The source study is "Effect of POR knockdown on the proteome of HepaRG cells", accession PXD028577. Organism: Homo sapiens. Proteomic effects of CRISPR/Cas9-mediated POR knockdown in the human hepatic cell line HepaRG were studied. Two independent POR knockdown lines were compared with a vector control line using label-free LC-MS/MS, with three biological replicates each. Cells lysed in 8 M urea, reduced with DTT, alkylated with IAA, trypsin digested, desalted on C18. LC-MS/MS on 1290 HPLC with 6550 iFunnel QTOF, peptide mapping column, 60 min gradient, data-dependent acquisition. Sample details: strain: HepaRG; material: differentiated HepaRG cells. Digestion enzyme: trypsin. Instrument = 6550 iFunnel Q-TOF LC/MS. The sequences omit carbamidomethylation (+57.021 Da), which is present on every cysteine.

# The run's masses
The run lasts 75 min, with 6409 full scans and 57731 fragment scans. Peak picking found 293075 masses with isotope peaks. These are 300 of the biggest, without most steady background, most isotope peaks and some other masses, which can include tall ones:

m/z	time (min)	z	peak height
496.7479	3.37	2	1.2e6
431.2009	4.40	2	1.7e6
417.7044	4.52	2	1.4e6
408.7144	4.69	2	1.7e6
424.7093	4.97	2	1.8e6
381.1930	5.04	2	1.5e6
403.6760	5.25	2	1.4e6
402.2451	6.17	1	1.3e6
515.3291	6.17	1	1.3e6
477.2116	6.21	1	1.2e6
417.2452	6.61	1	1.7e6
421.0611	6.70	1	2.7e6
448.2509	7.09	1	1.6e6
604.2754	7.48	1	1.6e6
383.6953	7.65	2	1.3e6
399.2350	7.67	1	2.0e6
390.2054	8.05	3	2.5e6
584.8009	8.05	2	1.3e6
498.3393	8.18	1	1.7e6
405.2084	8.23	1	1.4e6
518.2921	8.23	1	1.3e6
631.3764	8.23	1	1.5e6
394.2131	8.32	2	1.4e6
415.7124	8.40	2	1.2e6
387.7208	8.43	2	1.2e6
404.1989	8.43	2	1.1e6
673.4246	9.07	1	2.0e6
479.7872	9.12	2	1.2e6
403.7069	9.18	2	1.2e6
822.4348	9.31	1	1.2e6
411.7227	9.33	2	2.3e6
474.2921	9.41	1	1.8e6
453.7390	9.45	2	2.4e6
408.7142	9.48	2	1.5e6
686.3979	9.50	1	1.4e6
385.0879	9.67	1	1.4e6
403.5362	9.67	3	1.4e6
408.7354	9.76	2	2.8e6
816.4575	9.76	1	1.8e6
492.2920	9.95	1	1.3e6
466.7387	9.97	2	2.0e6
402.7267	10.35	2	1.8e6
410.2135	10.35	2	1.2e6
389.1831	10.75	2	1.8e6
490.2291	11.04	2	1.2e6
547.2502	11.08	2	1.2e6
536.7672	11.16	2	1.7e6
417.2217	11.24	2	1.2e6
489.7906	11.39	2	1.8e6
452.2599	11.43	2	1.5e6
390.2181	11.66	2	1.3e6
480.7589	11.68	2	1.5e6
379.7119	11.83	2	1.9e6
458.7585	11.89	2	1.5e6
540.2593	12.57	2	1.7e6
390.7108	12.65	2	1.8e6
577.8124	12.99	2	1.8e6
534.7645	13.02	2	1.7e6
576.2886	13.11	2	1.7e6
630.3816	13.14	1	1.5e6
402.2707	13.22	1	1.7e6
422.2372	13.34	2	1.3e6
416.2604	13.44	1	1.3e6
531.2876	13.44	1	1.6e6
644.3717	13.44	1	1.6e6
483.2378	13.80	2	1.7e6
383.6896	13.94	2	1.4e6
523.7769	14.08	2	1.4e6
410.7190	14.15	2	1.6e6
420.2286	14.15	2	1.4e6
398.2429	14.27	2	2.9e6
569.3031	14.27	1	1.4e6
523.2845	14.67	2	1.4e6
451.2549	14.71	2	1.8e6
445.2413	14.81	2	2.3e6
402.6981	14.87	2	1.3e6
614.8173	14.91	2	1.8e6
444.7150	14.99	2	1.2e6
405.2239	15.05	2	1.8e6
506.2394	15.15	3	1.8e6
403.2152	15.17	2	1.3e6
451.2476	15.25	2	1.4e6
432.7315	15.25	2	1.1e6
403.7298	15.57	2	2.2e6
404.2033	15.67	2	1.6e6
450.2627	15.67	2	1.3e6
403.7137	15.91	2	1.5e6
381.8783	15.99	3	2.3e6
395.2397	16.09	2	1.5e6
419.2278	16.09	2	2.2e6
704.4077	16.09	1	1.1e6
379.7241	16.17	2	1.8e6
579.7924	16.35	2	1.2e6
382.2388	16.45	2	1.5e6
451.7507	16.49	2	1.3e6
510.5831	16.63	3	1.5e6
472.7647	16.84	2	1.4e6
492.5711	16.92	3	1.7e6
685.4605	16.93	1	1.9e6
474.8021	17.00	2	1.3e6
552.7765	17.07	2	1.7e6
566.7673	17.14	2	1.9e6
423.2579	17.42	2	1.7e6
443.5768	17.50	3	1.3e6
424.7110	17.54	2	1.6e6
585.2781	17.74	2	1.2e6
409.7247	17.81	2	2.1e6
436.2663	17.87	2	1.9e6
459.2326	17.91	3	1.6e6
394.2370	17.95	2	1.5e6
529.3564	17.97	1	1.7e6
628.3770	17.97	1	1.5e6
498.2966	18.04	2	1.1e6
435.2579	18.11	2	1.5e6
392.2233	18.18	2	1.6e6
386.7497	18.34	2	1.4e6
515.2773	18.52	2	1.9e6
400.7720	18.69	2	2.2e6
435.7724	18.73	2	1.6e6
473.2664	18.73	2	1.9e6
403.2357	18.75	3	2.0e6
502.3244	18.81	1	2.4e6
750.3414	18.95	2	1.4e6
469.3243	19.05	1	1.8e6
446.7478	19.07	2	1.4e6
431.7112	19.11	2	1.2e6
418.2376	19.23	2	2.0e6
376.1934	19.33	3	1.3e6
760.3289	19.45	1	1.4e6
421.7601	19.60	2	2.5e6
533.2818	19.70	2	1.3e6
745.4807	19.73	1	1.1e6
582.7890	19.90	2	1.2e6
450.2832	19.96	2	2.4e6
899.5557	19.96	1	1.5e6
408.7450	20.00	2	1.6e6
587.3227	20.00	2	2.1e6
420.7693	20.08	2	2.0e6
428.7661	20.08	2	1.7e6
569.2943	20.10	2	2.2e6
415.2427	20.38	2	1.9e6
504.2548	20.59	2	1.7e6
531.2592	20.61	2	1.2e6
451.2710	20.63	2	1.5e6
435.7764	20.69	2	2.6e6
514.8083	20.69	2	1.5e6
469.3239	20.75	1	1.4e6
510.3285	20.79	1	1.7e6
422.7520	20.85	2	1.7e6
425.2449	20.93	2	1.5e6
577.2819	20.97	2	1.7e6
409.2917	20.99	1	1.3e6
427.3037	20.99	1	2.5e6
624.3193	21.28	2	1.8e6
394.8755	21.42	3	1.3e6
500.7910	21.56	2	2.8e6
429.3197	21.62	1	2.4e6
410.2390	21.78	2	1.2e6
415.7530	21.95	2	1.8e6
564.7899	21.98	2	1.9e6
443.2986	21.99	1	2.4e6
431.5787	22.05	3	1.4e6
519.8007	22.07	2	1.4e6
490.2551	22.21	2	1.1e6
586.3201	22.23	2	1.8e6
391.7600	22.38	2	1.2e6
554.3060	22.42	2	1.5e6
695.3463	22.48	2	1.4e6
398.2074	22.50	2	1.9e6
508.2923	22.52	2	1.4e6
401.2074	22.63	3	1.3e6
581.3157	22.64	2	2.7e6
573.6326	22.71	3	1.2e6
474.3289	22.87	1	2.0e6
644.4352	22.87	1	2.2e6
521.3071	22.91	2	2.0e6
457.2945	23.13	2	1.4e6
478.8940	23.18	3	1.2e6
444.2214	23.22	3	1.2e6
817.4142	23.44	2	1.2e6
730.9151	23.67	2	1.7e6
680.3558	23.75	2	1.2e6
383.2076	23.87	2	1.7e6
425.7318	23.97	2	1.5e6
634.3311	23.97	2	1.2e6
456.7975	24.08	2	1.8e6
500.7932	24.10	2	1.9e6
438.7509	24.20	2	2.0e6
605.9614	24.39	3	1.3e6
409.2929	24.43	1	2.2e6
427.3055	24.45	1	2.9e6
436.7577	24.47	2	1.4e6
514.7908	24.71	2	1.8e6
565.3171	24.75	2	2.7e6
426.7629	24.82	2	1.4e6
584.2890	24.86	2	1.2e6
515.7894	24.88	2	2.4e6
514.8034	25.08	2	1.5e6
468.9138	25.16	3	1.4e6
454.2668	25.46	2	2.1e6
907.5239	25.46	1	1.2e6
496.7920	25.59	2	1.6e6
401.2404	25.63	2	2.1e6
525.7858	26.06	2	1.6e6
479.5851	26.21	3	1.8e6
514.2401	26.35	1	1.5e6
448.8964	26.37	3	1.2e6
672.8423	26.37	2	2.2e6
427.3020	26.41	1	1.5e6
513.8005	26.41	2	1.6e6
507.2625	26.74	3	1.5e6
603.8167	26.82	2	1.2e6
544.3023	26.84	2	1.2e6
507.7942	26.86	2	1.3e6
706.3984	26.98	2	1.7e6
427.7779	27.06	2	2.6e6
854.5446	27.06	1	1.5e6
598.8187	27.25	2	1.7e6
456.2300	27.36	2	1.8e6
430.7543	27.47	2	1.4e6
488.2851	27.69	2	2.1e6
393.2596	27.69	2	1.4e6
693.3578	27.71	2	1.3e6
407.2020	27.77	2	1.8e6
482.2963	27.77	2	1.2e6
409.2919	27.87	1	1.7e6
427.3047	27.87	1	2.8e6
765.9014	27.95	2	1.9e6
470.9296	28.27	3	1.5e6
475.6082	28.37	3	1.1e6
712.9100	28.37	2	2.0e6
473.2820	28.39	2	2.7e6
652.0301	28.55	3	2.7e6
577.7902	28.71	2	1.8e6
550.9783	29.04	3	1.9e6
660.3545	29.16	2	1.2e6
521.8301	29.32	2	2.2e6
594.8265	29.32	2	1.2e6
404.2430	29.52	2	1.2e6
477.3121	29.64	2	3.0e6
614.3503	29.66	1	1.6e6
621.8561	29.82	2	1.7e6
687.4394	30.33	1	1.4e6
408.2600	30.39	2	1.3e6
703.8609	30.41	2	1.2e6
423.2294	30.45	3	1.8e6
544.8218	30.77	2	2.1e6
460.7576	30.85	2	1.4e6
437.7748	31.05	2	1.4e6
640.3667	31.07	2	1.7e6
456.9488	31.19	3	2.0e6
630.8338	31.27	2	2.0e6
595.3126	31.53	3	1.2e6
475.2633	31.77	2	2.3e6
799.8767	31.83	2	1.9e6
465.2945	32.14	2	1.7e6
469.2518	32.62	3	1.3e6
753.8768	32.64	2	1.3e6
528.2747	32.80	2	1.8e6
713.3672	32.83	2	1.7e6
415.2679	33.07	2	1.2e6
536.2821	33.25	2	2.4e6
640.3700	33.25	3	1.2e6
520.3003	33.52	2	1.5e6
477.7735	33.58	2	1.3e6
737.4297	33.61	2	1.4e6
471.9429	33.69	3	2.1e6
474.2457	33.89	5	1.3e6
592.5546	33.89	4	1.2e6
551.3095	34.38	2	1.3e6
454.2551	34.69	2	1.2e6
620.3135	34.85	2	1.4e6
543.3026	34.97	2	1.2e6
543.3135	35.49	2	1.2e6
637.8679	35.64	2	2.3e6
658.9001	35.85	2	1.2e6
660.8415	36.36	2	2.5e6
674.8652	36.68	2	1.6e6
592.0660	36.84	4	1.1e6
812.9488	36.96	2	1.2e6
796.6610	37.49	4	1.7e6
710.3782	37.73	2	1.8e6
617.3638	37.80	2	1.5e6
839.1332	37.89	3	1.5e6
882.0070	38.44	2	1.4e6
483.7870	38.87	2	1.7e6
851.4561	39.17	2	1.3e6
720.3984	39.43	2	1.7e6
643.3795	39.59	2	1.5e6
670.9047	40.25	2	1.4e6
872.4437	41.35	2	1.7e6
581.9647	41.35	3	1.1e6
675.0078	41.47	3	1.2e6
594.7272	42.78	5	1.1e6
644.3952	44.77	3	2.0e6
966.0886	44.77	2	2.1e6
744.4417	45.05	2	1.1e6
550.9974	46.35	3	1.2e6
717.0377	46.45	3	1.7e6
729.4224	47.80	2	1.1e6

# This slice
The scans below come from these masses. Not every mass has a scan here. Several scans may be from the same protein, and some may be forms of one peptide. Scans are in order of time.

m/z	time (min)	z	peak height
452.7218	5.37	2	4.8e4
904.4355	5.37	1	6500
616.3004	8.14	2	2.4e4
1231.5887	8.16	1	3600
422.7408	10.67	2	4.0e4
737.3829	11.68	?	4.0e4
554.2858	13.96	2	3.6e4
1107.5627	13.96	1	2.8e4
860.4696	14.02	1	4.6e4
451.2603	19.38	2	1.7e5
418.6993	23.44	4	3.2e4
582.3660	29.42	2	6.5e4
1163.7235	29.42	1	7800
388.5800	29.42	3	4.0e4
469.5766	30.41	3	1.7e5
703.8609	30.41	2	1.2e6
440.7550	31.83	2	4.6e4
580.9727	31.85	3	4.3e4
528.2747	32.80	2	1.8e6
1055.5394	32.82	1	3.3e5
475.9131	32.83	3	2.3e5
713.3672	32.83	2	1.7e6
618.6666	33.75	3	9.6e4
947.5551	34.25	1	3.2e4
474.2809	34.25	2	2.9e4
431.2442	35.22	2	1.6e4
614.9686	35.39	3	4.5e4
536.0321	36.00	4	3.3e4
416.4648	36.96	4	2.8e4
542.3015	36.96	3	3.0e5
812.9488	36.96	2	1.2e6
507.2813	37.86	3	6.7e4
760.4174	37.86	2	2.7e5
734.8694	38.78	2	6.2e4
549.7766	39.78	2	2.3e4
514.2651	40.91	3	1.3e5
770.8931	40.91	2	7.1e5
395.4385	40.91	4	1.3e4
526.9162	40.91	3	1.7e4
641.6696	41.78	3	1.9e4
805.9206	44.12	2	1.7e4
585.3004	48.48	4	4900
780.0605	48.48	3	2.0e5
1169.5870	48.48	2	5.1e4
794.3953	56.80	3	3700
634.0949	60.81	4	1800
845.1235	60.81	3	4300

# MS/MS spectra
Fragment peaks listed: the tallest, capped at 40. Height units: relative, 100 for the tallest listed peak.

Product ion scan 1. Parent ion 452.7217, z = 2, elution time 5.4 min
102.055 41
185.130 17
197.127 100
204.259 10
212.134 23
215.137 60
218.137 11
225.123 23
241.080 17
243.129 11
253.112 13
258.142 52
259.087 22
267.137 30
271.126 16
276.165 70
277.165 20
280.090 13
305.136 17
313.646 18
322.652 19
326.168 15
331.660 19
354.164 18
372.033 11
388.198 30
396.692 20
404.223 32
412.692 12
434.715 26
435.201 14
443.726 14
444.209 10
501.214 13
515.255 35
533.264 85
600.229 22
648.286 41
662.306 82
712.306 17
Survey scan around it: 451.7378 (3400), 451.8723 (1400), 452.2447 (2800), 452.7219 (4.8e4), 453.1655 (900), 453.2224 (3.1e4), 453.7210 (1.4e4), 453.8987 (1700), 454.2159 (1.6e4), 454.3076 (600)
Fragment annotation:
| m/z | ion |
|---|---|
| 276.165 | y2 |
| 404.223 | y3 |
| 533.264 | y4 |
| 267.137 | y4++ |
| 662.306 | y5 |
| 331.660 | y5++ |
| 388.198 | y6++ |
| 243.129 | b2 |
| 501.214 | b4 |
| 515.255 | y4-H2O |
| 322.652 | y5-H2O++ |
| 225.123 | b2-H2O |
| 354.164 | b3-H2O |
| 712.306 | b6-H2O |
| 102.055 | a1 |
| 215.137 | a2 |
| 444.209 | p-NH3++ |
Shortlist:
  ELEEQTR (prob. 0.99)
Source protein: Moesin (MSN, P26038) (or a close relative)

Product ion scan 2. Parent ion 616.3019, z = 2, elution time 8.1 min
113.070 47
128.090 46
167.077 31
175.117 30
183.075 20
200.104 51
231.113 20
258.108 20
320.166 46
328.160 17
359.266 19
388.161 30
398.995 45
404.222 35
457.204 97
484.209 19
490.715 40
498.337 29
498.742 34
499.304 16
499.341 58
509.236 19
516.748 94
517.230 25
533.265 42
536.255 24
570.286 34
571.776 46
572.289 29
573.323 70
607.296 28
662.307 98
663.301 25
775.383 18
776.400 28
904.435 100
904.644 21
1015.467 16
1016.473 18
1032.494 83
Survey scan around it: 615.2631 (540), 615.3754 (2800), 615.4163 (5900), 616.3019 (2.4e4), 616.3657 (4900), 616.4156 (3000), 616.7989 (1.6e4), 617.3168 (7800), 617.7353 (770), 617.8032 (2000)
Against scan 1, this peptide measures about 327.16 Da heavier. Shared peaks include that scan's y3, y4 and y5. Shifted by that mass: that scan's b2 to 570.286 (b5 here).
Fragment annotation:
| m/z | ion |
|---|---|
| 175.117 | y1 |
| 404.222 | y3 |
| 533.265 | y4 |
| 662.307 | y5 |
| 775.383 | y6 |
| 904.435 | y7 |
| 1032.494 | y8 |
| 516.748 | y8++ |
| 200.104 | b2 |
| 328.160 | b3 |
| 457.204 | b4 |
| 570.286 | b5 |
| 1015.467 | y8-NH3 |
| 571.776 | y9-H2O++ |
| 183.075 | b2-NH3 |
| 607.296 | p-H2O++ |
| 258.108 | internal-QE |
| 1016.473 | y8-NH3 M+1 |
Shortlist:
  AQQELEEQTR (prob. 0.99)
Source protein: Moesin (MSN, P26038)

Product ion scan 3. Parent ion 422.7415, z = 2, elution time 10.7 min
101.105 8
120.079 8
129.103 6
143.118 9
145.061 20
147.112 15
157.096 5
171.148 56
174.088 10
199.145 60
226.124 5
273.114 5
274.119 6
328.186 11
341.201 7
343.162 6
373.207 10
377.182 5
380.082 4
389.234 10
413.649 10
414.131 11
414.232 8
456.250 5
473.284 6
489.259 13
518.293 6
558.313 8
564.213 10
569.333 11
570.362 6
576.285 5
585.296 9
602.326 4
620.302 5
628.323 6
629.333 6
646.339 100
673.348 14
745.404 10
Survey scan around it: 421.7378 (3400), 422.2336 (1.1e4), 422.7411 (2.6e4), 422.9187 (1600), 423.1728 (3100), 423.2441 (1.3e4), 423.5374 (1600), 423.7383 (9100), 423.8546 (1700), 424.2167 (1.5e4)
Fragment annotation:
| m/z | ion |
|---|---|
| 147.112 | y1 |
| 389.234 | y3 |
| 646.339 | y5 |
| 745.404 | y6 |
| 373.207 | y6++ |
| 199.145 | b2 |
| 328.186 | b3 |
| 456.250 | b4 |
| 569.333 | b5 |
| 129.103 | y1-H2O |
| 628.323 | y5-H2O |
| 171.148 | a2 |
| 414.232 | p-NH3++ |
Shortlist:
  VVEQLEK (prob. 0.99)
Source protein: Dipeptidyl peptidase 3 (DPP3, Q9NY33)

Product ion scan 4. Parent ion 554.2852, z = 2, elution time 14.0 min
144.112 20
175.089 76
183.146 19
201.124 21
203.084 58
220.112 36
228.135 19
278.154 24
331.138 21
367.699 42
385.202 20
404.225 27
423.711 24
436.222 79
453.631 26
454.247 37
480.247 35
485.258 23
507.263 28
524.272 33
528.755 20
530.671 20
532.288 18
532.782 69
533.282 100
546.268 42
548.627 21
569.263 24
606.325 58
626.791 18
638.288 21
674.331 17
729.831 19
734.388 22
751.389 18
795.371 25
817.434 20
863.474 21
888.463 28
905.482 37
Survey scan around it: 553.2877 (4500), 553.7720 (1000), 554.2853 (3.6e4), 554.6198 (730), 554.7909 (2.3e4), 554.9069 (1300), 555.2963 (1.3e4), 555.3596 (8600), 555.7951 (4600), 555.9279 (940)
Fragment annotation:
| m/z | ion |
|---|---|
| 278.154 | y2 |
| 436.222 | y4 |
| 507.263 | y5 |
| 606.325 | y6 |
| 734.388 | y7 |
| 367.699 | y7++ |
| 905.482 | y8 |
| 203.084 | b2 |
| 888.463 | y8-NH3 |
| 175.089 | a2 |
| 228.135 | internal-VAG |
Shortlist:
  AMK(carb)QVAGTMK (prob. 0.90)
Source protein: ATP synthase F(1) complex subunit alpha, mitochondrial (ATP5F1A, P25705)

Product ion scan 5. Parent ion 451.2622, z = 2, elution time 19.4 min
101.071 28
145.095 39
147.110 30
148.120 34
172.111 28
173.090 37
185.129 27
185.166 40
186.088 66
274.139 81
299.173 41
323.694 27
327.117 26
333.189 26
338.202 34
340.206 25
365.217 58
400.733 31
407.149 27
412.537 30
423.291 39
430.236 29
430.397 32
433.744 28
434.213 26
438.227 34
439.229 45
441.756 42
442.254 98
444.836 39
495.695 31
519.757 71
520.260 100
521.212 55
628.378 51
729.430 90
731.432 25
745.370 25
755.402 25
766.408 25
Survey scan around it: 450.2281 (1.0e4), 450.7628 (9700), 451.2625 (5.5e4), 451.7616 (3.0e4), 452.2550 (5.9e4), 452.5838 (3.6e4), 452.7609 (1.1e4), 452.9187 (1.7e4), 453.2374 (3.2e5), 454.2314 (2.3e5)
Fragment annotation: nothing assigned
Shortlist: unassigned

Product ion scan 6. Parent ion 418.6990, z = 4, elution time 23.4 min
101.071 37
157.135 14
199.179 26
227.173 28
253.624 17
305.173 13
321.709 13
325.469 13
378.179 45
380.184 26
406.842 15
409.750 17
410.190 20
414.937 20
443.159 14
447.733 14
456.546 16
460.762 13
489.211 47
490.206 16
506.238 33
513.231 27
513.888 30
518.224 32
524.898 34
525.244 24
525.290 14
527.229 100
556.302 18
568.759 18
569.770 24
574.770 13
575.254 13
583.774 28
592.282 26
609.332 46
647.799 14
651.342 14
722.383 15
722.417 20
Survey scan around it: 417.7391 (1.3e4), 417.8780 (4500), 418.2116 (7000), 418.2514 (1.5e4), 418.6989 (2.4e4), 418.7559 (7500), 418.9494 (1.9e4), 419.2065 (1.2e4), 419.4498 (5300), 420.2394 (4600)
Fragment annotation: nothing assigned
Shortlist: not identified

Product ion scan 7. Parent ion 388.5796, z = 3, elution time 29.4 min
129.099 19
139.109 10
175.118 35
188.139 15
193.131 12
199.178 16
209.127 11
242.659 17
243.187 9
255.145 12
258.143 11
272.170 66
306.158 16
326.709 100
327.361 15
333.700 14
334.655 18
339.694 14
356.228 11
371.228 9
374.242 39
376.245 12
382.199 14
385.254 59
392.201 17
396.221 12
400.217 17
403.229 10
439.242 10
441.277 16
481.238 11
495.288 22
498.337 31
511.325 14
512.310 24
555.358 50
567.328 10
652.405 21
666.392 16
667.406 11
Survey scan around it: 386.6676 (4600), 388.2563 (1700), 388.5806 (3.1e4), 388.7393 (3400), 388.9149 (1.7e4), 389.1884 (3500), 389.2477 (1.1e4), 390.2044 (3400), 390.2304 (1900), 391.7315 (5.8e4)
Fragment annotation:
| m/z | ion |
|---|---|
| 175.118 | y1 |
| 272.170 | y2 |
| 385.254 | y3 |
| 193.131 | y3++ |
| 498.337 | y4 |
| 555.358 | y5 |
| 652.405 | y6 |
| 326.709 | y6++ |
| 511.325 | y10++ |
| 441.277 | b4 |
| 666.392 | b7 |
| 333.700 | b7++ |
| 255.145 | y2-NH3 |
| 495.288 | b5-NH3 |
Shortlist:
  (carb)-VGLKAPGIIPR (prob. 0.85)
Source protein: ATP synthase F(1) complex subunit alpha, mitochondrial (ATP5F1A, P25705)

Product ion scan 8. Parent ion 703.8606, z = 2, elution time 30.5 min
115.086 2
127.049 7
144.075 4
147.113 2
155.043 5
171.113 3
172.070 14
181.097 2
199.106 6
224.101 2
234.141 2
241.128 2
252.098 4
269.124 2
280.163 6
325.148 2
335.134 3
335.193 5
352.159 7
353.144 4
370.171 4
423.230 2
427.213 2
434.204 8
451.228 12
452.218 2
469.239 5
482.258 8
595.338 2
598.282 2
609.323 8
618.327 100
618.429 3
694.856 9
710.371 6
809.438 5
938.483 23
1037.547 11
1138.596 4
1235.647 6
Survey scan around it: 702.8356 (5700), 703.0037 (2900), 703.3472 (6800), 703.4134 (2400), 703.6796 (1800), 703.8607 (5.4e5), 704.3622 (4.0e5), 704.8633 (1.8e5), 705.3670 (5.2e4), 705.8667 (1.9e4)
Fragment annotation:
| m/z | ion |
|---|---|
| 147.113 | y1 |
| 234.141 | y2 |
| 335.193 | y3 |
| 482.258 | y4 |
| 595.338 | y5 |
| 710.371 | y6 |
| 809.438 | y7 |
| 938.483 | y8 |
| 1037.547 | y9 |
| 1138.596 | y10 |
| 1235.647 | y11 |
| 618.327 | y11++ |
| 172.070 | b2 |
| 269.124 | b3 |
| 370.171 | b4 |
| 469.239 | b5 |
| 598.282 | b6 |
| 609.323 | y11-H2O++ |
| 155.043 | b2-NH3 |
| 252.098 | b3-NH3 |
| 352.159 | b4-H2O |
| 353.144 | b4-NH3 |
| 451.228 | b5-H2O |
| 144.075 | a2 |
| 241.128 | a3 |
| 694.856 | p-H2O++ |
| 171.113 | internal-PT-CO |
| 181.097 | internal-PT-H2O |
| 199.106 | internal-PT |
Shortlist:
  GNPTVEVDLFTSK (prob. 0.99)
Source protein: Alpha-enolase (ENO1, P06733)

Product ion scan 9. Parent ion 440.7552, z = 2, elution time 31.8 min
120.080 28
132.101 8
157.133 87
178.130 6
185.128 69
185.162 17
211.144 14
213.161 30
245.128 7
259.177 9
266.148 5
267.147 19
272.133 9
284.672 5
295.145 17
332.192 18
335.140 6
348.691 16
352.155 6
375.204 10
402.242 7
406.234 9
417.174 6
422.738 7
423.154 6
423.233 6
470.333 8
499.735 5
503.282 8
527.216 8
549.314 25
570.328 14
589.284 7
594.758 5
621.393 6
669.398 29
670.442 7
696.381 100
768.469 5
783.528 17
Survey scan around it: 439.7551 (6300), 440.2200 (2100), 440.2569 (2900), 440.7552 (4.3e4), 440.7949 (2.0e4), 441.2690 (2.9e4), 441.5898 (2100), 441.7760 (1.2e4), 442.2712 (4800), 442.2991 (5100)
Fragment annotation:
| m/z | ion |
|---|---|
| 132.101 | y1 |
| 402.242 | y3 |
| 549.314 | y4 |
| 696.381 | y5 |
| 348.691 | y5++ |
| 185.128 | b2 |
| 332.192 | b3 |
| 375.204 | b6++ |
| 157.133 | a2 |
| 267.147 | internal-FF-CO |
| 295.145 | internal-FF |
| 120.080 | F immonium |
Shortlist:
  AIFFNRI (prob. 0.75)
Source protein: Prohibitin-2 (PHB2, Q99623), if the peptide is right

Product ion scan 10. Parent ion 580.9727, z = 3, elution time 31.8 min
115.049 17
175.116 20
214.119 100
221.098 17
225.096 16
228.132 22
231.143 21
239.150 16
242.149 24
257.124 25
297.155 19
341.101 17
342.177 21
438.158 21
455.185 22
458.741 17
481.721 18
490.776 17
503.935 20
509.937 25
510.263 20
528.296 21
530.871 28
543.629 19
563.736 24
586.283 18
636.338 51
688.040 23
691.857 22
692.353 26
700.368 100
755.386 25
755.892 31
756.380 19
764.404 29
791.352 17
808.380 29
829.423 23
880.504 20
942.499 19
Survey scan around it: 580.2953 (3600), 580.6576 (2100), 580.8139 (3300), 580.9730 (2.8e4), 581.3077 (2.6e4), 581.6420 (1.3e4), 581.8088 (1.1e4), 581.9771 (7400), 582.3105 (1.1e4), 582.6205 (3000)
Fragment annotation:
| m/z | ion |
|---|---|
| 175.116 | y1 |
| 829.423 | y7 |
| 942.499 | y8 |
| 528.296 | y9++ |
| 636.338 | y11++ |
| 700.368 | y12++ |
| 764.404 | y13++ |
| 115.049 | b2 |
| 214.119 | b3 |
| 342.177 | b4 |
| 691.857 | y12-NH3++ |
| 755.386 | y13-H2O++ |
| 755.892 | y13-NH3++ |
| 228.132 | internal-VQ |
| 257.124 | internal-QQ |
| 692.353 | y12-NH3++ M+1 |
Shortlist:
  GGVQQDTILAEGLHFR (prob. 0.99)
Source protein: Prohibitin-2 (PHB2, Q99623)

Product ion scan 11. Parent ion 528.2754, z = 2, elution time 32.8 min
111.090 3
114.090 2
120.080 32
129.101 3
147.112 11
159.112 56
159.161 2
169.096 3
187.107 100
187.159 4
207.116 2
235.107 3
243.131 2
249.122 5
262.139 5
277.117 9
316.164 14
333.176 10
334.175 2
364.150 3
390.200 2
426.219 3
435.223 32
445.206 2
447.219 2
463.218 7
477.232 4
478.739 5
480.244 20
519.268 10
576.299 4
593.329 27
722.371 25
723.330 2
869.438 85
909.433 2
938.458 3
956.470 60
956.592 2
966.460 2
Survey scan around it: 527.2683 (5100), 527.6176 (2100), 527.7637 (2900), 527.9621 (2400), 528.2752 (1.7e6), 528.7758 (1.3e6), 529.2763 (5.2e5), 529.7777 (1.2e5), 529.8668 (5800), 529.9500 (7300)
Fragment annotation:
| m/z | ion |
|---|---|
| 147.112 | y1 |
| 262.139 | y2 |
| 333.176 | y3 |
| 480.244 | y4 |
| 593.329 | y5 |
| 722.371 | y6 |
| 869.438 | y7 |
| 435.223 | y7++ |
| 956.470 | y8 |
| 478.739 | y8++ |
| 187.107 | b2 |
| 334.175 | b3 |
| 463.218 | b4 |
| 576.299 | b5 |
| 909.433 | b8 |
| 129.101 | y1-H2O |
| 426.219 | y7-H2O++ |
| 938.458 | y8-H2O |
| 169.096 | b2-H2O |
| 316.164 | b3-H2O |
| 445.206 | b4-H2O |
| 159.112 | a2 |
| 519.268 | p-H2O++ |
| 235.107 | internal-SF |
| 243.131 | internal-EL |
| 249.122 | internal-FE-CO |
| 277.117 | internal-FE |
| 364.150 | internal-SFE |
| 390.200 | internal-FEL |
| 477.232 | internal-SFEL |
| 120.080 | F immonium |
Shortlist:
  VSFELFADK (prob. 0.99)
Source protein: Peptidyl-prolyl cis-trans isomerase A (PPIA, P62937)

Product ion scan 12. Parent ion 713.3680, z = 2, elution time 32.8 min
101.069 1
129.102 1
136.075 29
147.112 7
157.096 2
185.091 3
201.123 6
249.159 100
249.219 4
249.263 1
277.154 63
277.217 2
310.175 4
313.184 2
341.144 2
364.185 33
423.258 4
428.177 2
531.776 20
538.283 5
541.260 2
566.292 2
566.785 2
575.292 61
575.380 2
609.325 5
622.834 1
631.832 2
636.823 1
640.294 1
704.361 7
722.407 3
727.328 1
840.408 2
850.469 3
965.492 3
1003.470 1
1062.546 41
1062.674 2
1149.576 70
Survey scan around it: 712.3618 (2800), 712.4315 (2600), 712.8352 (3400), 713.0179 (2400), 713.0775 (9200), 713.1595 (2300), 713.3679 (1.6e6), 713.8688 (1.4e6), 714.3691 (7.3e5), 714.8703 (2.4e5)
Fragment annotation:
| m/z | ion |
|---|---|
| 147.112 | y1 |
| 310.175 | y2 |
| 423.258 | y3 |
| 538.283 | y4 |
| 609.325 | y5 |
| 722.407 | y6 |
| 850.469 | y7 |
| 965.492 | y8 |
| 1062.546 | y9 |
| 531.776 | y9++ |
| 1149.576 | y10 |
| 575.292 | y10++ |
| 631.832 | y11++ |
| 277.154 | b2 |
| 364.185 | b3 |
| 1003.470 | b9 |
| 129.102 | y1-H2O |
| 622.834 | y11-H2O++ |
| 249.159 | a2 |
| 704.361 | p-H2O++ |
| 157.096 | internal-SP-CO |
| 185.091 | internal-SP |
| 201.123 | internal-IS |
| 313.184 | internal-QLA |
| 341.144 | internal-PDQ |
| 428.177 | internal-SPDQ |
| 640.294 | internal-PDQLAD |
| 101.069 | Q immonium |
| 136.075 | Y immonium |
Shortlist:
  YISPDQLADLYK (prob. 0.99)
Source protein: Alpha-enolase (ENO1, P06733)

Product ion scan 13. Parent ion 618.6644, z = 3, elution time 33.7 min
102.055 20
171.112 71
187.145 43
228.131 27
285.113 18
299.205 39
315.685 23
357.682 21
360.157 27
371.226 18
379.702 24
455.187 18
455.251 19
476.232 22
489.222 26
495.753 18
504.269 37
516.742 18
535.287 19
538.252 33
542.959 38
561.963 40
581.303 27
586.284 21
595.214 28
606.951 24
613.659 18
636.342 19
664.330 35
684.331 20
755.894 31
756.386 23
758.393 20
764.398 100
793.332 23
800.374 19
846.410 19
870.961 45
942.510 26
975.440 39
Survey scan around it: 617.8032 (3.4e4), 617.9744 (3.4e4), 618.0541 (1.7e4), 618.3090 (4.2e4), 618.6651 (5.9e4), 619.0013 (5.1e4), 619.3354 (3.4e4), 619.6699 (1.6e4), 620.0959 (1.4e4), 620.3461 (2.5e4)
Against scan 10, this peptide measures about 113.08 Da heavier. Shared peaks include that scan's y8, y11++ and y13++. Shifted by that mass: scan 10's b2 to 228.131 (b3 here).
Fragment annotation:
| m/z | ion |
|---|---|
| 758.393 | y6 |
| 379.702 | y6++ |
| 942.510 | y8 |
| 636.342 | y11++ |
| 764.398 | y13++ |
| 542.959 | y14+++ |
| 561.963 | y15+++ |
| 870.961 | y16++ |
| 171.112 | b2 |
| 228.131 | b3 |
| 755.894 | y13-NH3++ |
| 102.055 | E immonium |
Shortlist:
  IGGVQQDTILAEGLHFR (prob. 0.90)
Source protein: Prohibitin-2 (PHB2, Q99623)

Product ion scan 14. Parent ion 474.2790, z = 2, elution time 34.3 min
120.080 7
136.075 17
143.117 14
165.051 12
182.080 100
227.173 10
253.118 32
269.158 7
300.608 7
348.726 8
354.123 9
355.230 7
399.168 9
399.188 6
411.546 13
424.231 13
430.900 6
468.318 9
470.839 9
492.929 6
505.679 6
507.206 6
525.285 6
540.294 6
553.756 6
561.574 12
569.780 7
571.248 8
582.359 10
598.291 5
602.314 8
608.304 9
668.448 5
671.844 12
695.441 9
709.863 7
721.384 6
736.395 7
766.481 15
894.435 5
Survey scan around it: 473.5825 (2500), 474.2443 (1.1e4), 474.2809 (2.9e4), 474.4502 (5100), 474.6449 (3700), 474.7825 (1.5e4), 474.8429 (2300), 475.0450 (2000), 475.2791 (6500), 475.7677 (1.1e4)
Fragment annotation:
| m/z | ion |
|---|---|
| 182.080 | y1 |
| 253.118 | y2 |
| 608.304 | y7 |
| 721.384 | y8 |
| 227.173 | b2 |
| 468.318 | b5 |
| 695.441 | b8 |
| 766.481 | b9 |
| 355.230 | internal-LLGA |
| 136.075 | Y immonium |
Shortlist:
  LLLGAGAVAY (prob. 0.98)
Source protein: Prohibitin-2 (PHB2, Q99623)

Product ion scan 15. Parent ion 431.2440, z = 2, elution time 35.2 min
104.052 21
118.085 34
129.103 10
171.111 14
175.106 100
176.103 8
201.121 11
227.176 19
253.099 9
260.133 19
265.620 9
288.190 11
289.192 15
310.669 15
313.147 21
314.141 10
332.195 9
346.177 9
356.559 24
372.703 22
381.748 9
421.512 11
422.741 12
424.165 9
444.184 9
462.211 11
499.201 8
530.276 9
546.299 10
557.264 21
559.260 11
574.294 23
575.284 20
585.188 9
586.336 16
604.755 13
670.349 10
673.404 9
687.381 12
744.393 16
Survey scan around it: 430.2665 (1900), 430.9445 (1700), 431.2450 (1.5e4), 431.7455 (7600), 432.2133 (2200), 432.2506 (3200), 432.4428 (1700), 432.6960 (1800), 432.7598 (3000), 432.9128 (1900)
Fragment annotation:
| m/z | ion |
|---|---|
| 118.085 | y1 |
| 175.106 | y2 |
| 288.190 | y3 |
| 574.294 | b6 |
| 687.381 | b7 |
| 744.393 | b8 |
| 444.184 | b5-NH3 |
| 557.264 | b6-NH3 |
| 670.349 | b7-NH3 |
| 546.299 | a6 |
| 314.141 | internal-GANA |
Shortlist:
  FGANAILGV (prob. 0.45)
Source protein: Alpha-enolase (ENO1, P06733) (or a close relative), if the peptide is right

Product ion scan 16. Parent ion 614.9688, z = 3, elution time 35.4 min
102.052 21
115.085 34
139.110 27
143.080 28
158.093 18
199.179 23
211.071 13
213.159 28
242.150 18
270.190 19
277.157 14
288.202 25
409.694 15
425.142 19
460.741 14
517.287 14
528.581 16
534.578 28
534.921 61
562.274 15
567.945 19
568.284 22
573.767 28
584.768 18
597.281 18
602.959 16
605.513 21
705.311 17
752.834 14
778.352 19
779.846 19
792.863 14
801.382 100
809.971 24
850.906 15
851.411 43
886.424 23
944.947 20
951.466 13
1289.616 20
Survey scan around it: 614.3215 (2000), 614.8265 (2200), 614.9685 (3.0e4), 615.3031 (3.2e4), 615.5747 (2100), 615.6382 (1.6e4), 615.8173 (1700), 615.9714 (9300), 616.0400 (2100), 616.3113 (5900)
Fragment annotation:
| m/z | ion |
|---|---|
| 288.202 | y2 |
| 568.284 | y4 |
| 1289.616 | y11 |
| 801.382 | y15++ |
| 850.906 | y16++ |
| 886.424 | y17++ |
| 143.080 | b2 |
| 242.150 | b3 |
| 158.093 | y1-NH3 |
| 270.190 | y2-H2O |
| 792.863 | y15-NH3++ |
| 115.085 | a2 |
Shortlist:
  AAVPSGASTGIYEALELR, carrying a calcium ion in place of two protons (+37.947 Da) at an undetermined site (prob. 0.40)
Source protein: Alpha-enolase (ENO1, P06733) (or a close relative), if the peptide is right

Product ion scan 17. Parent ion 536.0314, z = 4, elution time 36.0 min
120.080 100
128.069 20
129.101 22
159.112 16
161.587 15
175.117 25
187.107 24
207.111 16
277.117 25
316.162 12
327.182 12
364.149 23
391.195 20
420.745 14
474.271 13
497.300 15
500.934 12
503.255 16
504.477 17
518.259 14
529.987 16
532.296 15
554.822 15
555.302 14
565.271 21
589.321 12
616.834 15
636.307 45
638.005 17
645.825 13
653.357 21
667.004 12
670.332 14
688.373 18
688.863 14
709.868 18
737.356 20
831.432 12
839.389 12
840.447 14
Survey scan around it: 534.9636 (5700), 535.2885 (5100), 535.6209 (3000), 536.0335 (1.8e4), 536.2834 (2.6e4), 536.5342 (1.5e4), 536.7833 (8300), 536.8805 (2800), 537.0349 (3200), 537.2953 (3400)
Fragment annotation:
| m/z | ion |
|---|---|
| 175.117 | y1 |
| 565.271 | y4 |
| 636.307 | y5 |
| 737.356 | y6 |
| 503.255 | y8++ |
| 616.834 | y10++ |
| 709.868 | y12++ |
| 187.107 | b2 |
| 831.432 | y14-NH3++ |
| 316.162 | b3-H2O |
| 159.112 | a2 |
| 277.117 | internal-FE |
| 364.149 | internal-SFE |
| 120.080 | F immonium |
Shortlist:
  VSFELFADKVPK(carb)TAENFR (prob. 0.40)
Source protein: Peptidyl-prolyl cis-trans isomerase A (PPIA, P62937), if the peptide is right

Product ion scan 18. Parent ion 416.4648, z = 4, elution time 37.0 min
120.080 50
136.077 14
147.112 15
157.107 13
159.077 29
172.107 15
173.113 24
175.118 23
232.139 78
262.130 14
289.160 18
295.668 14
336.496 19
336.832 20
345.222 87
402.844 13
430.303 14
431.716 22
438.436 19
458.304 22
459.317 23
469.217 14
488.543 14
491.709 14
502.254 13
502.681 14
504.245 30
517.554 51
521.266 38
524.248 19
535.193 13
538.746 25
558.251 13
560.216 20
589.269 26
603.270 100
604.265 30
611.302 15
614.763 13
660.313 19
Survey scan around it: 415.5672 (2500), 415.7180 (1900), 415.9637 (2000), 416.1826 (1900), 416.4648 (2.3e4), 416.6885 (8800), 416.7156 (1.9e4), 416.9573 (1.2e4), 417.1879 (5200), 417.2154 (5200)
Fragment annotation:
| m/z | ion |
|---|---|
| 175.118 | y1 |
| 232.139 | y2 |
| 345.222 | y3 |
| 173.113 | y3++ |
| 458.304 | y4 |
| 504.245 | y9++ |
| 611.302 | y11++ |
| 159.077 | b2 |
| 157.107 | y1-H2O |
Shortlist:
  TGAIVDVPVGEELLGR + a calcium ion in place of two protons (+37.947 Da) (site open) (prob. 0.40)
Source protein: ATP synthase F(1) complex subunit alpha, mitochondrial (ATP5F1A, P25705), if the peptide is right

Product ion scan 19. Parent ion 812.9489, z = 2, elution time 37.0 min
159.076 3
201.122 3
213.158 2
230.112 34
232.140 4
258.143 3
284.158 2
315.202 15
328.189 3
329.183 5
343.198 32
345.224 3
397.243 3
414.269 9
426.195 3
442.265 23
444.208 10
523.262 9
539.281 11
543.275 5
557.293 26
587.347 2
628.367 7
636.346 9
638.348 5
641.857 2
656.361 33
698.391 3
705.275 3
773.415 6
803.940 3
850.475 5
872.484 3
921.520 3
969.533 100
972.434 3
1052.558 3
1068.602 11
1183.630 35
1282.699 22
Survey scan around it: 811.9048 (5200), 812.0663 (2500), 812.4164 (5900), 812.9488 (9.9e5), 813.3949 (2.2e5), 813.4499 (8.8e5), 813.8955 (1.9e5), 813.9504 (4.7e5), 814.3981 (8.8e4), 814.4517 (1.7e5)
Fragment annotation:
| m/z | ion |
|---|---|
| 232.140 | y2 |
| 345.224 | y3 |
| 587.347 | y5 |
| 773.415 | y7 |
| 872.484 | y8 |
| 969.533 | y9 |
| 1068.602 | y10 |
| 1183.630 | y11 |
| 1282.699 | y12 |
| 641.857 | y12++ |
| 698.391 | y13++ |
| 159.076 | b2 |
| 230.112 | b3 |
| 343.198 | b4 |
| 442.265 | b5 |
| 557.293 | b6 |
| 656.361 | b7 |
| 539.281 | b6-H2O |
| 638.348 | b7-H2O |
| 315.202 | a4 |
| 414.269 | a5 |
| 628.367 | a7 |
| 803.940 | p-H2O++ |
| 213.158 | internal-IV |
Shortlist:
  TGAIVDVPVGEELLGR (prob. 0.99)
Source protein: ATP synthase F(1) complex subunit alpha, mitochondrial (ATP5F1A, P25705)

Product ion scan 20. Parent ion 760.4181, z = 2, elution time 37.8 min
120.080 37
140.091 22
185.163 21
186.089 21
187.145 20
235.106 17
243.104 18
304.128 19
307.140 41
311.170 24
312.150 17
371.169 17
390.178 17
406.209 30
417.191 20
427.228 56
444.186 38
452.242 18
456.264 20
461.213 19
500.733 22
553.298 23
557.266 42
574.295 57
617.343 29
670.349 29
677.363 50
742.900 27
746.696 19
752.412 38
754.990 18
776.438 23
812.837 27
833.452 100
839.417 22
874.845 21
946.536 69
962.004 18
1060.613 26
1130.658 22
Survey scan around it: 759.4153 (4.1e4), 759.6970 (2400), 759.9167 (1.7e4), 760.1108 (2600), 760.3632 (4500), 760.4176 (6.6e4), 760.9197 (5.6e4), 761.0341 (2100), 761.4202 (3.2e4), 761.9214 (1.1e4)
Fragment annotation:
| m/z | ion |
|---|---|
| 307.140 | y2 |
| 406.209 | y3 |
| 677.363 | y6 |
| 776.438 | y7 |
| 833.452 | y8 |
| 946.536 | y9 |
| 1130.658 | y11 |
| 390.178 | b4 |
| 461.213 | b5 |
| 574.295 | b6 |
| 444.186 | b5-NH3 |
| 557.266 | b6-NH3 |
| 670.349 | b7-NH3 |
| 120.080 | F immonium |
Shortlist:
  FGANAILGVSLAVCK (prob. 0.99)
Source protein: Alpha-enolase (ENO1, P06733) (or a close relative)

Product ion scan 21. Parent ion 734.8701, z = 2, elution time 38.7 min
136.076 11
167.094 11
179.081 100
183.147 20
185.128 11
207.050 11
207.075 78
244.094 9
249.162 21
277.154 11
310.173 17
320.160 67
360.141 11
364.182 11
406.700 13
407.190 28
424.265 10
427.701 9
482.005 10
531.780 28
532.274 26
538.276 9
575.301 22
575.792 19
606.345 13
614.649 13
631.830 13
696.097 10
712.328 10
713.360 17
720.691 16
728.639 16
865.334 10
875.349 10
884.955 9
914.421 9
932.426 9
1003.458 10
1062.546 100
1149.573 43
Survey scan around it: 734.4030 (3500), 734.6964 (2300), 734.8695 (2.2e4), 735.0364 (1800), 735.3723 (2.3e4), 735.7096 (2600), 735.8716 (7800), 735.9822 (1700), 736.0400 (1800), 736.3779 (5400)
Fragment annotation:
| m/z | ion |
|---|---|
| 310.173 | y2 |
| 538.276 | y4 |
| 1062.546 | y9 |
| 531.780 | y9++ |
| 1149.573 | y10 |
| 575.301 | y10++ |
| 631.830 | y11++ |
| 207.075 | b1 |
| 320.160 | b2 |
| 407.190 | b3 |
| 914.421 | b8-NH3 |
| 179.081 | a1 |
| 185.128 | internal-LA |
| 244.094 | internal-DQ |
| 277.154 | internal-LY |
| 136.076 | Y immonium |
Shortlist:
  (carb)-YISPDQLADLYK (prob. 0.35)
Source protein: Alpha-enolase (ENO1, P06733), if the peptide is right

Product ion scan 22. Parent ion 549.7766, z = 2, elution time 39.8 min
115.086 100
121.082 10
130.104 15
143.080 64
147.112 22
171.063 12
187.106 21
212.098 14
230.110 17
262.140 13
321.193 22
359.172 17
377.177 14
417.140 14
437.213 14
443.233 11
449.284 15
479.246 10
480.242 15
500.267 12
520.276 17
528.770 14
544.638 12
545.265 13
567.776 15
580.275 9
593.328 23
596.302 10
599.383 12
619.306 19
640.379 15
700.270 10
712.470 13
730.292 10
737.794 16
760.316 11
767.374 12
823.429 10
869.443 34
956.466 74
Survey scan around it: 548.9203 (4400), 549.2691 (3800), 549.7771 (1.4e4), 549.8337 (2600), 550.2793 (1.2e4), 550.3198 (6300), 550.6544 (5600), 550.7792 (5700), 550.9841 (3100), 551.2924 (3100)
Compared with scan 11, this peptide measures about 43.00 Da heavier. Recurring here: scan 11's y1, y2, y4, y5, y7 and y8. Shifted by that mass: scan 11's b2 to 230.110, b3 to 377.177, b5 to 619.306.
Fragment annotation:
| m/z | ion |
|---|---|
| 147.112 | y1 |
| 262.140 | y2 |
| 480.242 | y4 |
| 593.328 | y5 |
| 869.443 | y7 |
| 956.466 | y8 |
| 143.080 | b1 |
| 230.110 | b2 |
| 377.177 | b3 |
| 619.306 | b5 |
| 212.098 | b2-H2O |
| 359.172 | b3-H2O |
| 115.086 | a1 |
Shortlist:
  (carb)-VSFELFADK (prob. 0.90)
Source protein: Peptidyl-prolyl cis-trans isomerase A (PPIA, P62937)

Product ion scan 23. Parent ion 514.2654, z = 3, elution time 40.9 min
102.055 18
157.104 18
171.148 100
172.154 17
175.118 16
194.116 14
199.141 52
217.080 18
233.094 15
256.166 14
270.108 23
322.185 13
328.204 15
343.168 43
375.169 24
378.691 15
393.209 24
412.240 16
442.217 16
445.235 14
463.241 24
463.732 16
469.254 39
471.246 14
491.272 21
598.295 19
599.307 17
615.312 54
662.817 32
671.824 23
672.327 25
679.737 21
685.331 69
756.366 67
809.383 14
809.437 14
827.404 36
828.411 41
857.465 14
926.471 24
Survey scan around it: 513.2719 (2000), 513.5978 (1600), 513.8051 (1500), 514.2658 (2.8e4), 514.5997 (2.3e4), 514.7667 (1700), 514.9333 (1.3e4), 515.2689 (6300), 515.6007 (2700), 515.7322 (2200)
Fragment annotation:
| m/z | ion |
|---|---|
| 175.118 | y1 |
| 322.185 | y2 |
| 469.254 | y3 |
| 598.295 | y4 |
| 685.331 | y5 |
| 343.168 | y5++ |
| 756.366 | y6 |
| 378.691 | y6++ |
| 827.404 | y7 |
| 926.471 | y8 |
| 463.732 | y8++ |
| 671.824 | y12++ |
| 199.141 | b2 |
| 615.312 | b6 |
| 809.383 | y7-H2O |
| 662.817 | y12-H2O++ |
| 171.148 | a2 |
| 217.080 | internal-SE |
| 102.055 | E immonium |
| 672.327 | y12++ M+1 |
Shortlist:
  VVIGMDVAASEFFR (prob. 0.99)
Source protein: Alpha-enolase (ENO1, P06733)

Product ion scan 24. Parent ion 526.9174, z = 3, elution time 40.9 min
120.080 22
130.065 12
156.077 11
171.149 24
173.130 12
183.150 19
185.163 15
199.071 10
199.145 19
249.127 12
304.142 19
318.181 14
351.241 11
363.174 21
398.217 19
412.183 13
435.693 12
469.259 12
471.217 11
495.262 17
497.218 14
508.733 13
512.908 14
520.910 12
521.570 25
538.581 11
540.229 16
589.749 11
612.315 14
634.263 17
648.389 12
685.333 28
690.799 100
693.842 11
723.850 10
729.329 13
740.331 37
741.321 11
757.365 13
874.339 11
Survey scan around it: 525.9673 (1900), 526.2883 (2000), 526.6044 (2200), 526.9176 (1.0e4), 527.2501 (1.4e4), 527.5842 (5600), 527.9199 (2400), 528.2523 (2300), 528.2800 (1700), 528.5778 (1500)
Fragment annotation:
| m/z | ion |
|---|---|
| 469.259 | y3 |
| 685.333 | y5 |
| 540.229 | y9++ |
| 634.263 | y11++ |
| 690.799 | y12++ |
| 740.331 | y13++ |
| 199.145 | b2 |
| 351.241 | b4-H2O |
| 171.149 | a2 |
| 520.910 | p-H2O+++ |
| 120.080 | F immonium |
Shortlist:
  VVIGMDVAASEFFR with a potassium ion in place of a proton (+37.956 Da); the site is not settled (prob. 0.40)
Source protein: Alpha-enolase (ENO1, P06733), if the peptide is right

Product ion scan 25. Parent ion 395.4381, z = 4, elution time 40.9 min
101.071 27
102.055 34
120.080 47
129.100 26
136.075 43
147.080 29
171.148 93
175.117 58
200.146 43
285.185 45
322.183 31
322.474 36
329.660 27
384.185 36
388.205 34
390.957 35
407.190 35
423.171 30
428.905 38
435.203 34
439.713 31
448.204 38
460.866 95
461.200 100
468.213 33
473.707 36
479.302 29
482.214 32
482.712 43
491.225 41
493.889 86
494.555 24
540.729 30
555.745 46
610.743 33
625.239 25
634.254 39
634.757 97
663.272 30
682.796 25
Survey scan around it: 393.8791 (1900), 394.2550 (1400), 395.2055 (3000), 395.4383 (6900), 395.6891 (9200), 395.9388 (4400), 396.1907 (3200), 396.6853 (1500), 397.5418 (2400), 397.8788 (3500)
Fragment annotation: nothing assigned
Shortlist: unassigned

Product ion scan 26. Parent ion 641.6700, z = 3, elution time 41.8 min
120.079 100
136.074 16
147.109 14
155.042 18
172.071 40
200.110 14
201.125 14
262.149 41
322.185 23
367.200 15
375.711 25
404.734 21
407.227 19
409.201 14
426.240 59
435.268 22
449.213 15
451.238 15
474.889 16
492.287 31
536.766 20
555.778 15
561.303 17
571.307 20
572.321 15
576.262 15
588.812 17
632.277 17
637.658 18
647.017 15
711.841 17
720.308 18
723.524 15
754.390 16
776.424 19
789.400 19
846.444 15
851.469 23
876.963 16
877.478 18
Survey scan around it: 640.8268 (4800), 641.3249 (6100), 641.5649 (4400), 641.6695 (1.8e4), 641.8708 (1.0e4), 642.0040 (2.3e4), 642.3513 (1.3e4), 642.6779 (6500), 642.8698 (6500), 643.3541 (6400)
Fragment annotation:
| m/z | ion |
|---|---|
| 322.185 | y2 |
| 435.268 | y3 |
| 492.287 | y4 |
| 375.711 | y6++ |
| 851.469 | y7 |
| 426.240 | y7++ |
| 172.071 | b2 |
| 367.200 | y6-NH3++ |
| 155.042 | b2-NH3 |
| 120.079 | F immonium |
Shortlist:
  GNPTVEVDLFTSK(carb)GLFR (prob. 0.35)
Source protein: Alpha-enolase (ENO1, P06733), if the peptide is right

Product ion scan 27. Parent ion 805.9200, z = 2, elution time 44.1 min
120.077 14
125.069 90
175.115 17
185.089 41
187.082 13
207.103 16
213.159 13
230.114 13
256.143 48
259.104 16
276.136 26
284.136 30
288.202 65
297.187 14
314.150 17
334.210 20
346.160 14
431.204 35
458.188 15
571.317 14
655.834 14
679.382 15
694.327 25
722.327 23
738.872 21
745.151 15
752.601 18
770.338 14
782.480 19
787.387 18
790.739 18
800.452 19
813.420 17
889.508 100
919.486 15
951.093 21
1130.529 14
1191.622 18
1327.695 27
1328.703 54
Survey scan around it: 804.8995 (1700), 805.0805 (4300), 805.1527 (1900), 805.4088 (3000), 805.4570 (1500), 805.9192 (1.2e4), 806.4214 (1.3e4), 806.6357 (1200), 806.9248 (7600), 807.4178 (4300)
Fragment annotation:
| m/z | ion |
|---|---|
| 175.115 | y1 |
| 288.202 | y2 |
| 679.382 | y5 |
| 889.508 | y7 |
| 1327.695 | y10 |
| 284.136 | b2 |
| 431.204 | b3 |
| 722.327 | b5 |
| 655.834 | y10-NH3++ |
| 256.143 | a2 |
| 694.327 | a5 |
| 120.077 | F immonium |
Shortlist:
  PWFQYPIIYDIR (prob. 0.70)
Source protein: Prohibitin-2 (PHB2, Q99623), if the peptide is right

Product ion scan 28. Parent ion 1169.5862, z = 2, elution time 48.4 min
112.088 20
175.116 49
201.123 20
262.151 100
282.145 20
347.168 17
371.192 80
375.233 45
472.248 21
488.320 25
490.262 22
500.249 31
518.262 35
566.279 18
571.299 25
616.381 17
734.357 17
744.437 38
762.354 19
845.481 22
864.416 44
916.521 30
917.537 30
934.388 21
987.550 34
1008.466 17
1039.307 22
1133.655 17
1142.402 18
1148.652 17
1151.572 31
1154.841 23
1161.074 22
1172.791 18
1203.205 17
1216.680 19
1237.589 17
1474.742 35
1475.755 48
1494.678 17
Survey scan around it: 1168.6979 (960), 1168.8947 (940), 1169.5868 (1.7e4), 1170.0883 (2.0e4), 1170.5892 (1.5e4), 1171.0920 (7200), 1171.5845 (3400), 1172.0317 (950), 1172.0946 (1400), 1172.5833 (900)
Fragment annotation:
| m/z | ion |
|---|---|
| 175.116 | y1 |
| 262.151 | y2 |
| 375.233 | y3 |
| 488.320 | y4 |
| 616.381 | y5 |
| 744.437 | y6 |
| 845.481 | y7 |
| 916.521 | y8 |
| 987.550 | y9 |
| 1474.742 | y14 |
| 371.192 | b4 |
| 518.262 | b5 |
| 864.416 | b8 |
| 1008.466 | b10 |
| 282.145 | b3-H2O |
| 500.249 | b5-H2O |
| 571.299 | b6-H2O |
| 201.123 | a2 |
| 490.262 | a5 |
| 1161.074 | p-NH3++ |
| 347.168 | internal-FAQ |
| 112.088 | R-NH3 immonium |
| 1475.755 | y14 M+1 |
Shortlist:
  EVAAFAQFGSDLDAATQQLLSR (prob. 0.99)
Source protein: ATP synthase F(1) complex subunit alpha, mitochondrial (ATP5F1A, P25705)

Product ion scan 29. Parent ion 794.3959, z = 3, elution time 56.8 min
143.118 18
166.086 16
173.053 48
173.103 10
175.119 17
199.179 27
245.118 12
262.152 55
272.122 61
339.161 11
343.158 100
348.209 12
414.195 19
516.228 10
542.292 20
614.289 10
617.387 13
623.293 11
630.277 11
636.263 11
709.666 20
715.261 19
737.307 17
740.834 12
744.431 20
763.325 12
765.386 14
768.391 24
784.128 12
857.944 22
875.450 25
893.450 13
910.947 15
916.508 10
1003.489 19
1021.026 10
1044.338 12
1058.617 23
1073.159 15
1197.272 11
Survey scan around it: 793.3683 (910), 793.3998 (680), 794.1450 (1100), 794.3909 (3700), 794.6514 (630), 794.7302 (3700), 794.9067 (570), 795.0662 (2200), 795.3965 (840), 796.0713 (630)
Fragment annotation:
| m/z | ion |
|---|---|
| 175.119 | y1 |
| 262.152 | y2 |
| 744.431 | y6 |
| 916.508 | y8 |
| 875.450 | y16++ |
| 910.947 | y17++ |
| 173.053 | b1 |
| 272.122 | b2 |
| 343.158 | b3 |
| 414.195 | b4 |
| 245.118 | y2-NH3 |
| 614.289 | b6-H2O |
Shortlist:
  (carb)-EVAAFAQFGSDLDAATQQLLSR (prob. 0.40)
Source protein: ATP synthase F(1) complex subunit alpha, mitochondrial (ATP5F1A, P25705), if the peptide is right

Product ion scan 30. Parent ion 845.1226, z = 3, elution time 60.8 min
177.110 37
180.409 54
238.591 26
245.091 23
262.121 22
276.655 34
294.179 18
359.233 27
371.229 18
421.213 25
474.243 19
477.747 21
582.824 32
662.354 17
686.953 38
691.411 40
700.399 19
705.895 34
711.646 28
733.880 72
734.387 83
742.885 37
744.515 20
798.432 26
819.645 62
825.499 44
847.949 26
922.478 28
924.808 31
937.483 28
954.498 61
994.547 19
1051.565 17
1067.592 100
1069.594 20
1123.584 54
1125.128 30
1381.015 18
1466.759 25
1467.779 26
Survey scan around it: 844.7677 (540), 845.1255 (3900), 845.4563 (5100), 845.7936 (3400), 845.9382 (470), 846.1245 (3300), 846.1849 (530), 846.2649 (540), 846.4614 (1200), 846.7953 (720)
Fragment annotation:
| m/z | ion |
|---|---|
| 294.179 | y2 |
| 691.411 | y6 |
| 994.547 | y9 |
| 1123.584 | y10 |
| 1466.759 | y13 |
| 733.880 | y13++ |
| 371.229 | b3 |
| 421.213 | b7++ |
| 954.498 | b8 |
| 1067.592 | b9 |
| 582.824 | b10++ |
| 705.895 | b12++ |
| 177.110 | b3-H2O++ |
| 937.483 | b8-NH3 |
| 847.949 | b15-NH3++ |
| 734.387 | y13++ M+1 |
Shortlist:
  KLEQPMNLIPFVETAMGLLNFK (prob. 0.90)
Source protein: Citramalyl-CoA lyase, mitochondrial (CLYBL, Q8N0X4)

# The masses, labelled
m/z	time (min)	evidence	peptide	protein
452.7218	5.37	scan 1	ELEEQTR	MSN (or a close relative)
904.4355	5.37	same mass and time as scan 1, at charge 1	ELEEQTR	MSN (or a close relative)
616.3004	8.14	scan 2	AQQELEEQTR	MSN
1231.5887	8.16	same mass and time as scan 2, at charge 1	AQQELEEQTR	MSN
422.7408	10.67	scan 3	VVEQLEK	DPP3
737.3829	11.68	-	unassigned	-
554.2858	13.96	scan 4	AMK(carb)QVAGTMK	ATP5F1A
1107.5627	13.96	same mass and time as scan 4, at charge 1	AMK(carb)QVAGTMK	ATP5F1A
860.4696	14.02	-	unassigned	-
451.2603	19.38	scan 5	unassigned	-
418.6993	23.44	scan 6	unassigned	-
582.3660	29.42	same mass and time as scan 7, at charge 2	(carb)-VGLKAPGIIPR	ATP5F1A
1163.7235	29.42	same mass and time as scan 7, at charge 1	(carb)-VGLKAPGIIPR	ATP5F1A
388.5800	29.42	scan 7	(carb)-VGLKAPGIIPR	ATP5F1A
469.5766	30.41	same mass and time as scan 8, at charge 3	GNPTVEVDLFTSK	ENO1
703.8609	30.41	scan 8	GNPTVEVDLFTSK	ENO1
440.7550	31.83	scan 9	AIFFNRI (uncertain)	PHB2, if the peptide is right
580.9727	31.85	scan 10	GGVQQDTILAEGLHFR	PHB2
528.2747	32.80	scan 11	VSFELFADK	PPIA
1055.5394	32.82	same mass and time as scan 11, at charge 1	VSFELFADK	PPIA
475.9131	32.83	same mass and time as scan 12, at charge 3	YISPDQLADLYK	ENO1
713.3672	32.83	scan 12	YISPDQLADLYK	ENO1
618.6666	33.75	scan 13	IGGVQQDTILAEGLHFR	PHB2
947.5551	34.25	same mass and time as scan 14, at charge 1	LLLGAGAVAY	PHB2
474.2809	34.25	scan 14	LLLGAGAVAY	PHB2
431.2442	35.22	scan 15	FGANAILGV (only a guess)	ENO1 (or a close relative), if the peptide is right
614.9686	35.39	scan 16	AAVPSGASTGIYEALELR with a calcium ion in place of two protons (+37.947 Da); the site is not settled (only a guess)	ENO1 (or a close relative), if the peptide is right
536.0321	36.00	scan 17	VSFELFADKVPK(carb)TAENFR (only a guess)	PPIA, if the peptide is right
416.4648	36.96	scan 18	TGAIVDVPVGEELLGR and a calcium ion in place of two protons (+37.947 Da), position not fixed by the fragments (only a guess)	ATP5F1A, if the peptide is right
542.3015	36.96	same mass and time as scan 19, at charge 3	TGAIVDVPVGEELLGR	ATP5F1A
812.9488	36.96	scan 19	TGAIVDVPVGEELLGR	ATP5F1A
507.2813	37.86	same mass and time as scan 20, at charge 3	FGANAILGVSLAVCK	ENO1 (or a close relative)
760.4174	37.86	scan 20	FGANAILGVSLAVCK	ENO1 (or a close relative)
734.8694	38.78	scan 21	(carb)-YISPDQLADLYK (only a guess)	ENO1, if the peptide is right
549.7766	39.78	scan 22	(carb)-VSFELFADK	PPIA
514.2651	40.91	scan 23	VVIGMDVAASEFFR	ENO1
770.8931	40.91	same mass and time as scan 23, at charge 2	VVIGMDVAASEFFR	ENO1
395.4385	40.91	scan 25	unassigned	-
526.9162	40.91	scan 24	VVIGMDVAASEFFR and a potassium ion in place of a proton (+37.956 Da), position not fixed by the fragments (only a guess)	ENO1, if the peptide is right
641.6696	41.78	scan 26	GNPTVEVDLFTSK(carb)GLFR (only a guess)	ENO1, if the peptide is right
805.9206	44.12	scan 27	PWFQYPIIYDIR (uncertain)	PHB2, if the peptide is right
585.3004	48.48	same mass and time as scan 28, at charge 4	EVAAFAQFGSDLDAATQQLLSR	ATP5F1A
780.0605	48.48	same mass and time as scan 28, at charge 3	EVAAFAQFGSDLDAATQQLLSR	ATP5F1A
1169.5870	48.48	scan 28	EVAAFAQFGSDLDAATQQLLSR	ATP5F1A
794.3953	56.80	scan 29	(carb)-EVAAFAQFGSDLDAATQQLLSR (only a guess)	ATP5F1A, if the peptide is right
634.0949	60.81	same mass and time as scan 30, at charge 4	KLEQPMNLIPFVETAMGLLNFK	CLYBL
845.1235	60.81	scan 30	KLEQPMNLIPFVETAMGLLNFK	CLYBL

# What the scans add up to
- Scans 1 and 2: 2 peptides of Moesin (MSN, P26038). These scans cover residues 361-370 of its 577 residues. 1 of the peptides could also come from a close relative.
- Scans 4, 7, 19 and 28: 4 peptides of ATP synthase F(1) complex subunit alpha, mitochondrial (ATP5F1A, P25705). These scans cover residues 134-149, 172-182, 425-434 and 442-463 of its 553 residues. Scans 18 and 29 may belong here too.
- Scans 8, 12, 20 and 23: 4 peptides of Alpha-enolase (ENO1, P06733). These scans cover residues 16-28, 106-120, 240-253 and 270-281 of its 434 residues. 1 of the peptides could also come from a close relative. Scans 15, 16, 21, 24 and 26 may belong here too.
- Scans 10, 13 and 14: 3 peptides of Prohibitin-2 (PHB2, Q99623). These scans cover residues 25-34 and 55-71 of its 299 residues. Scans 9 and 27 may belong here too.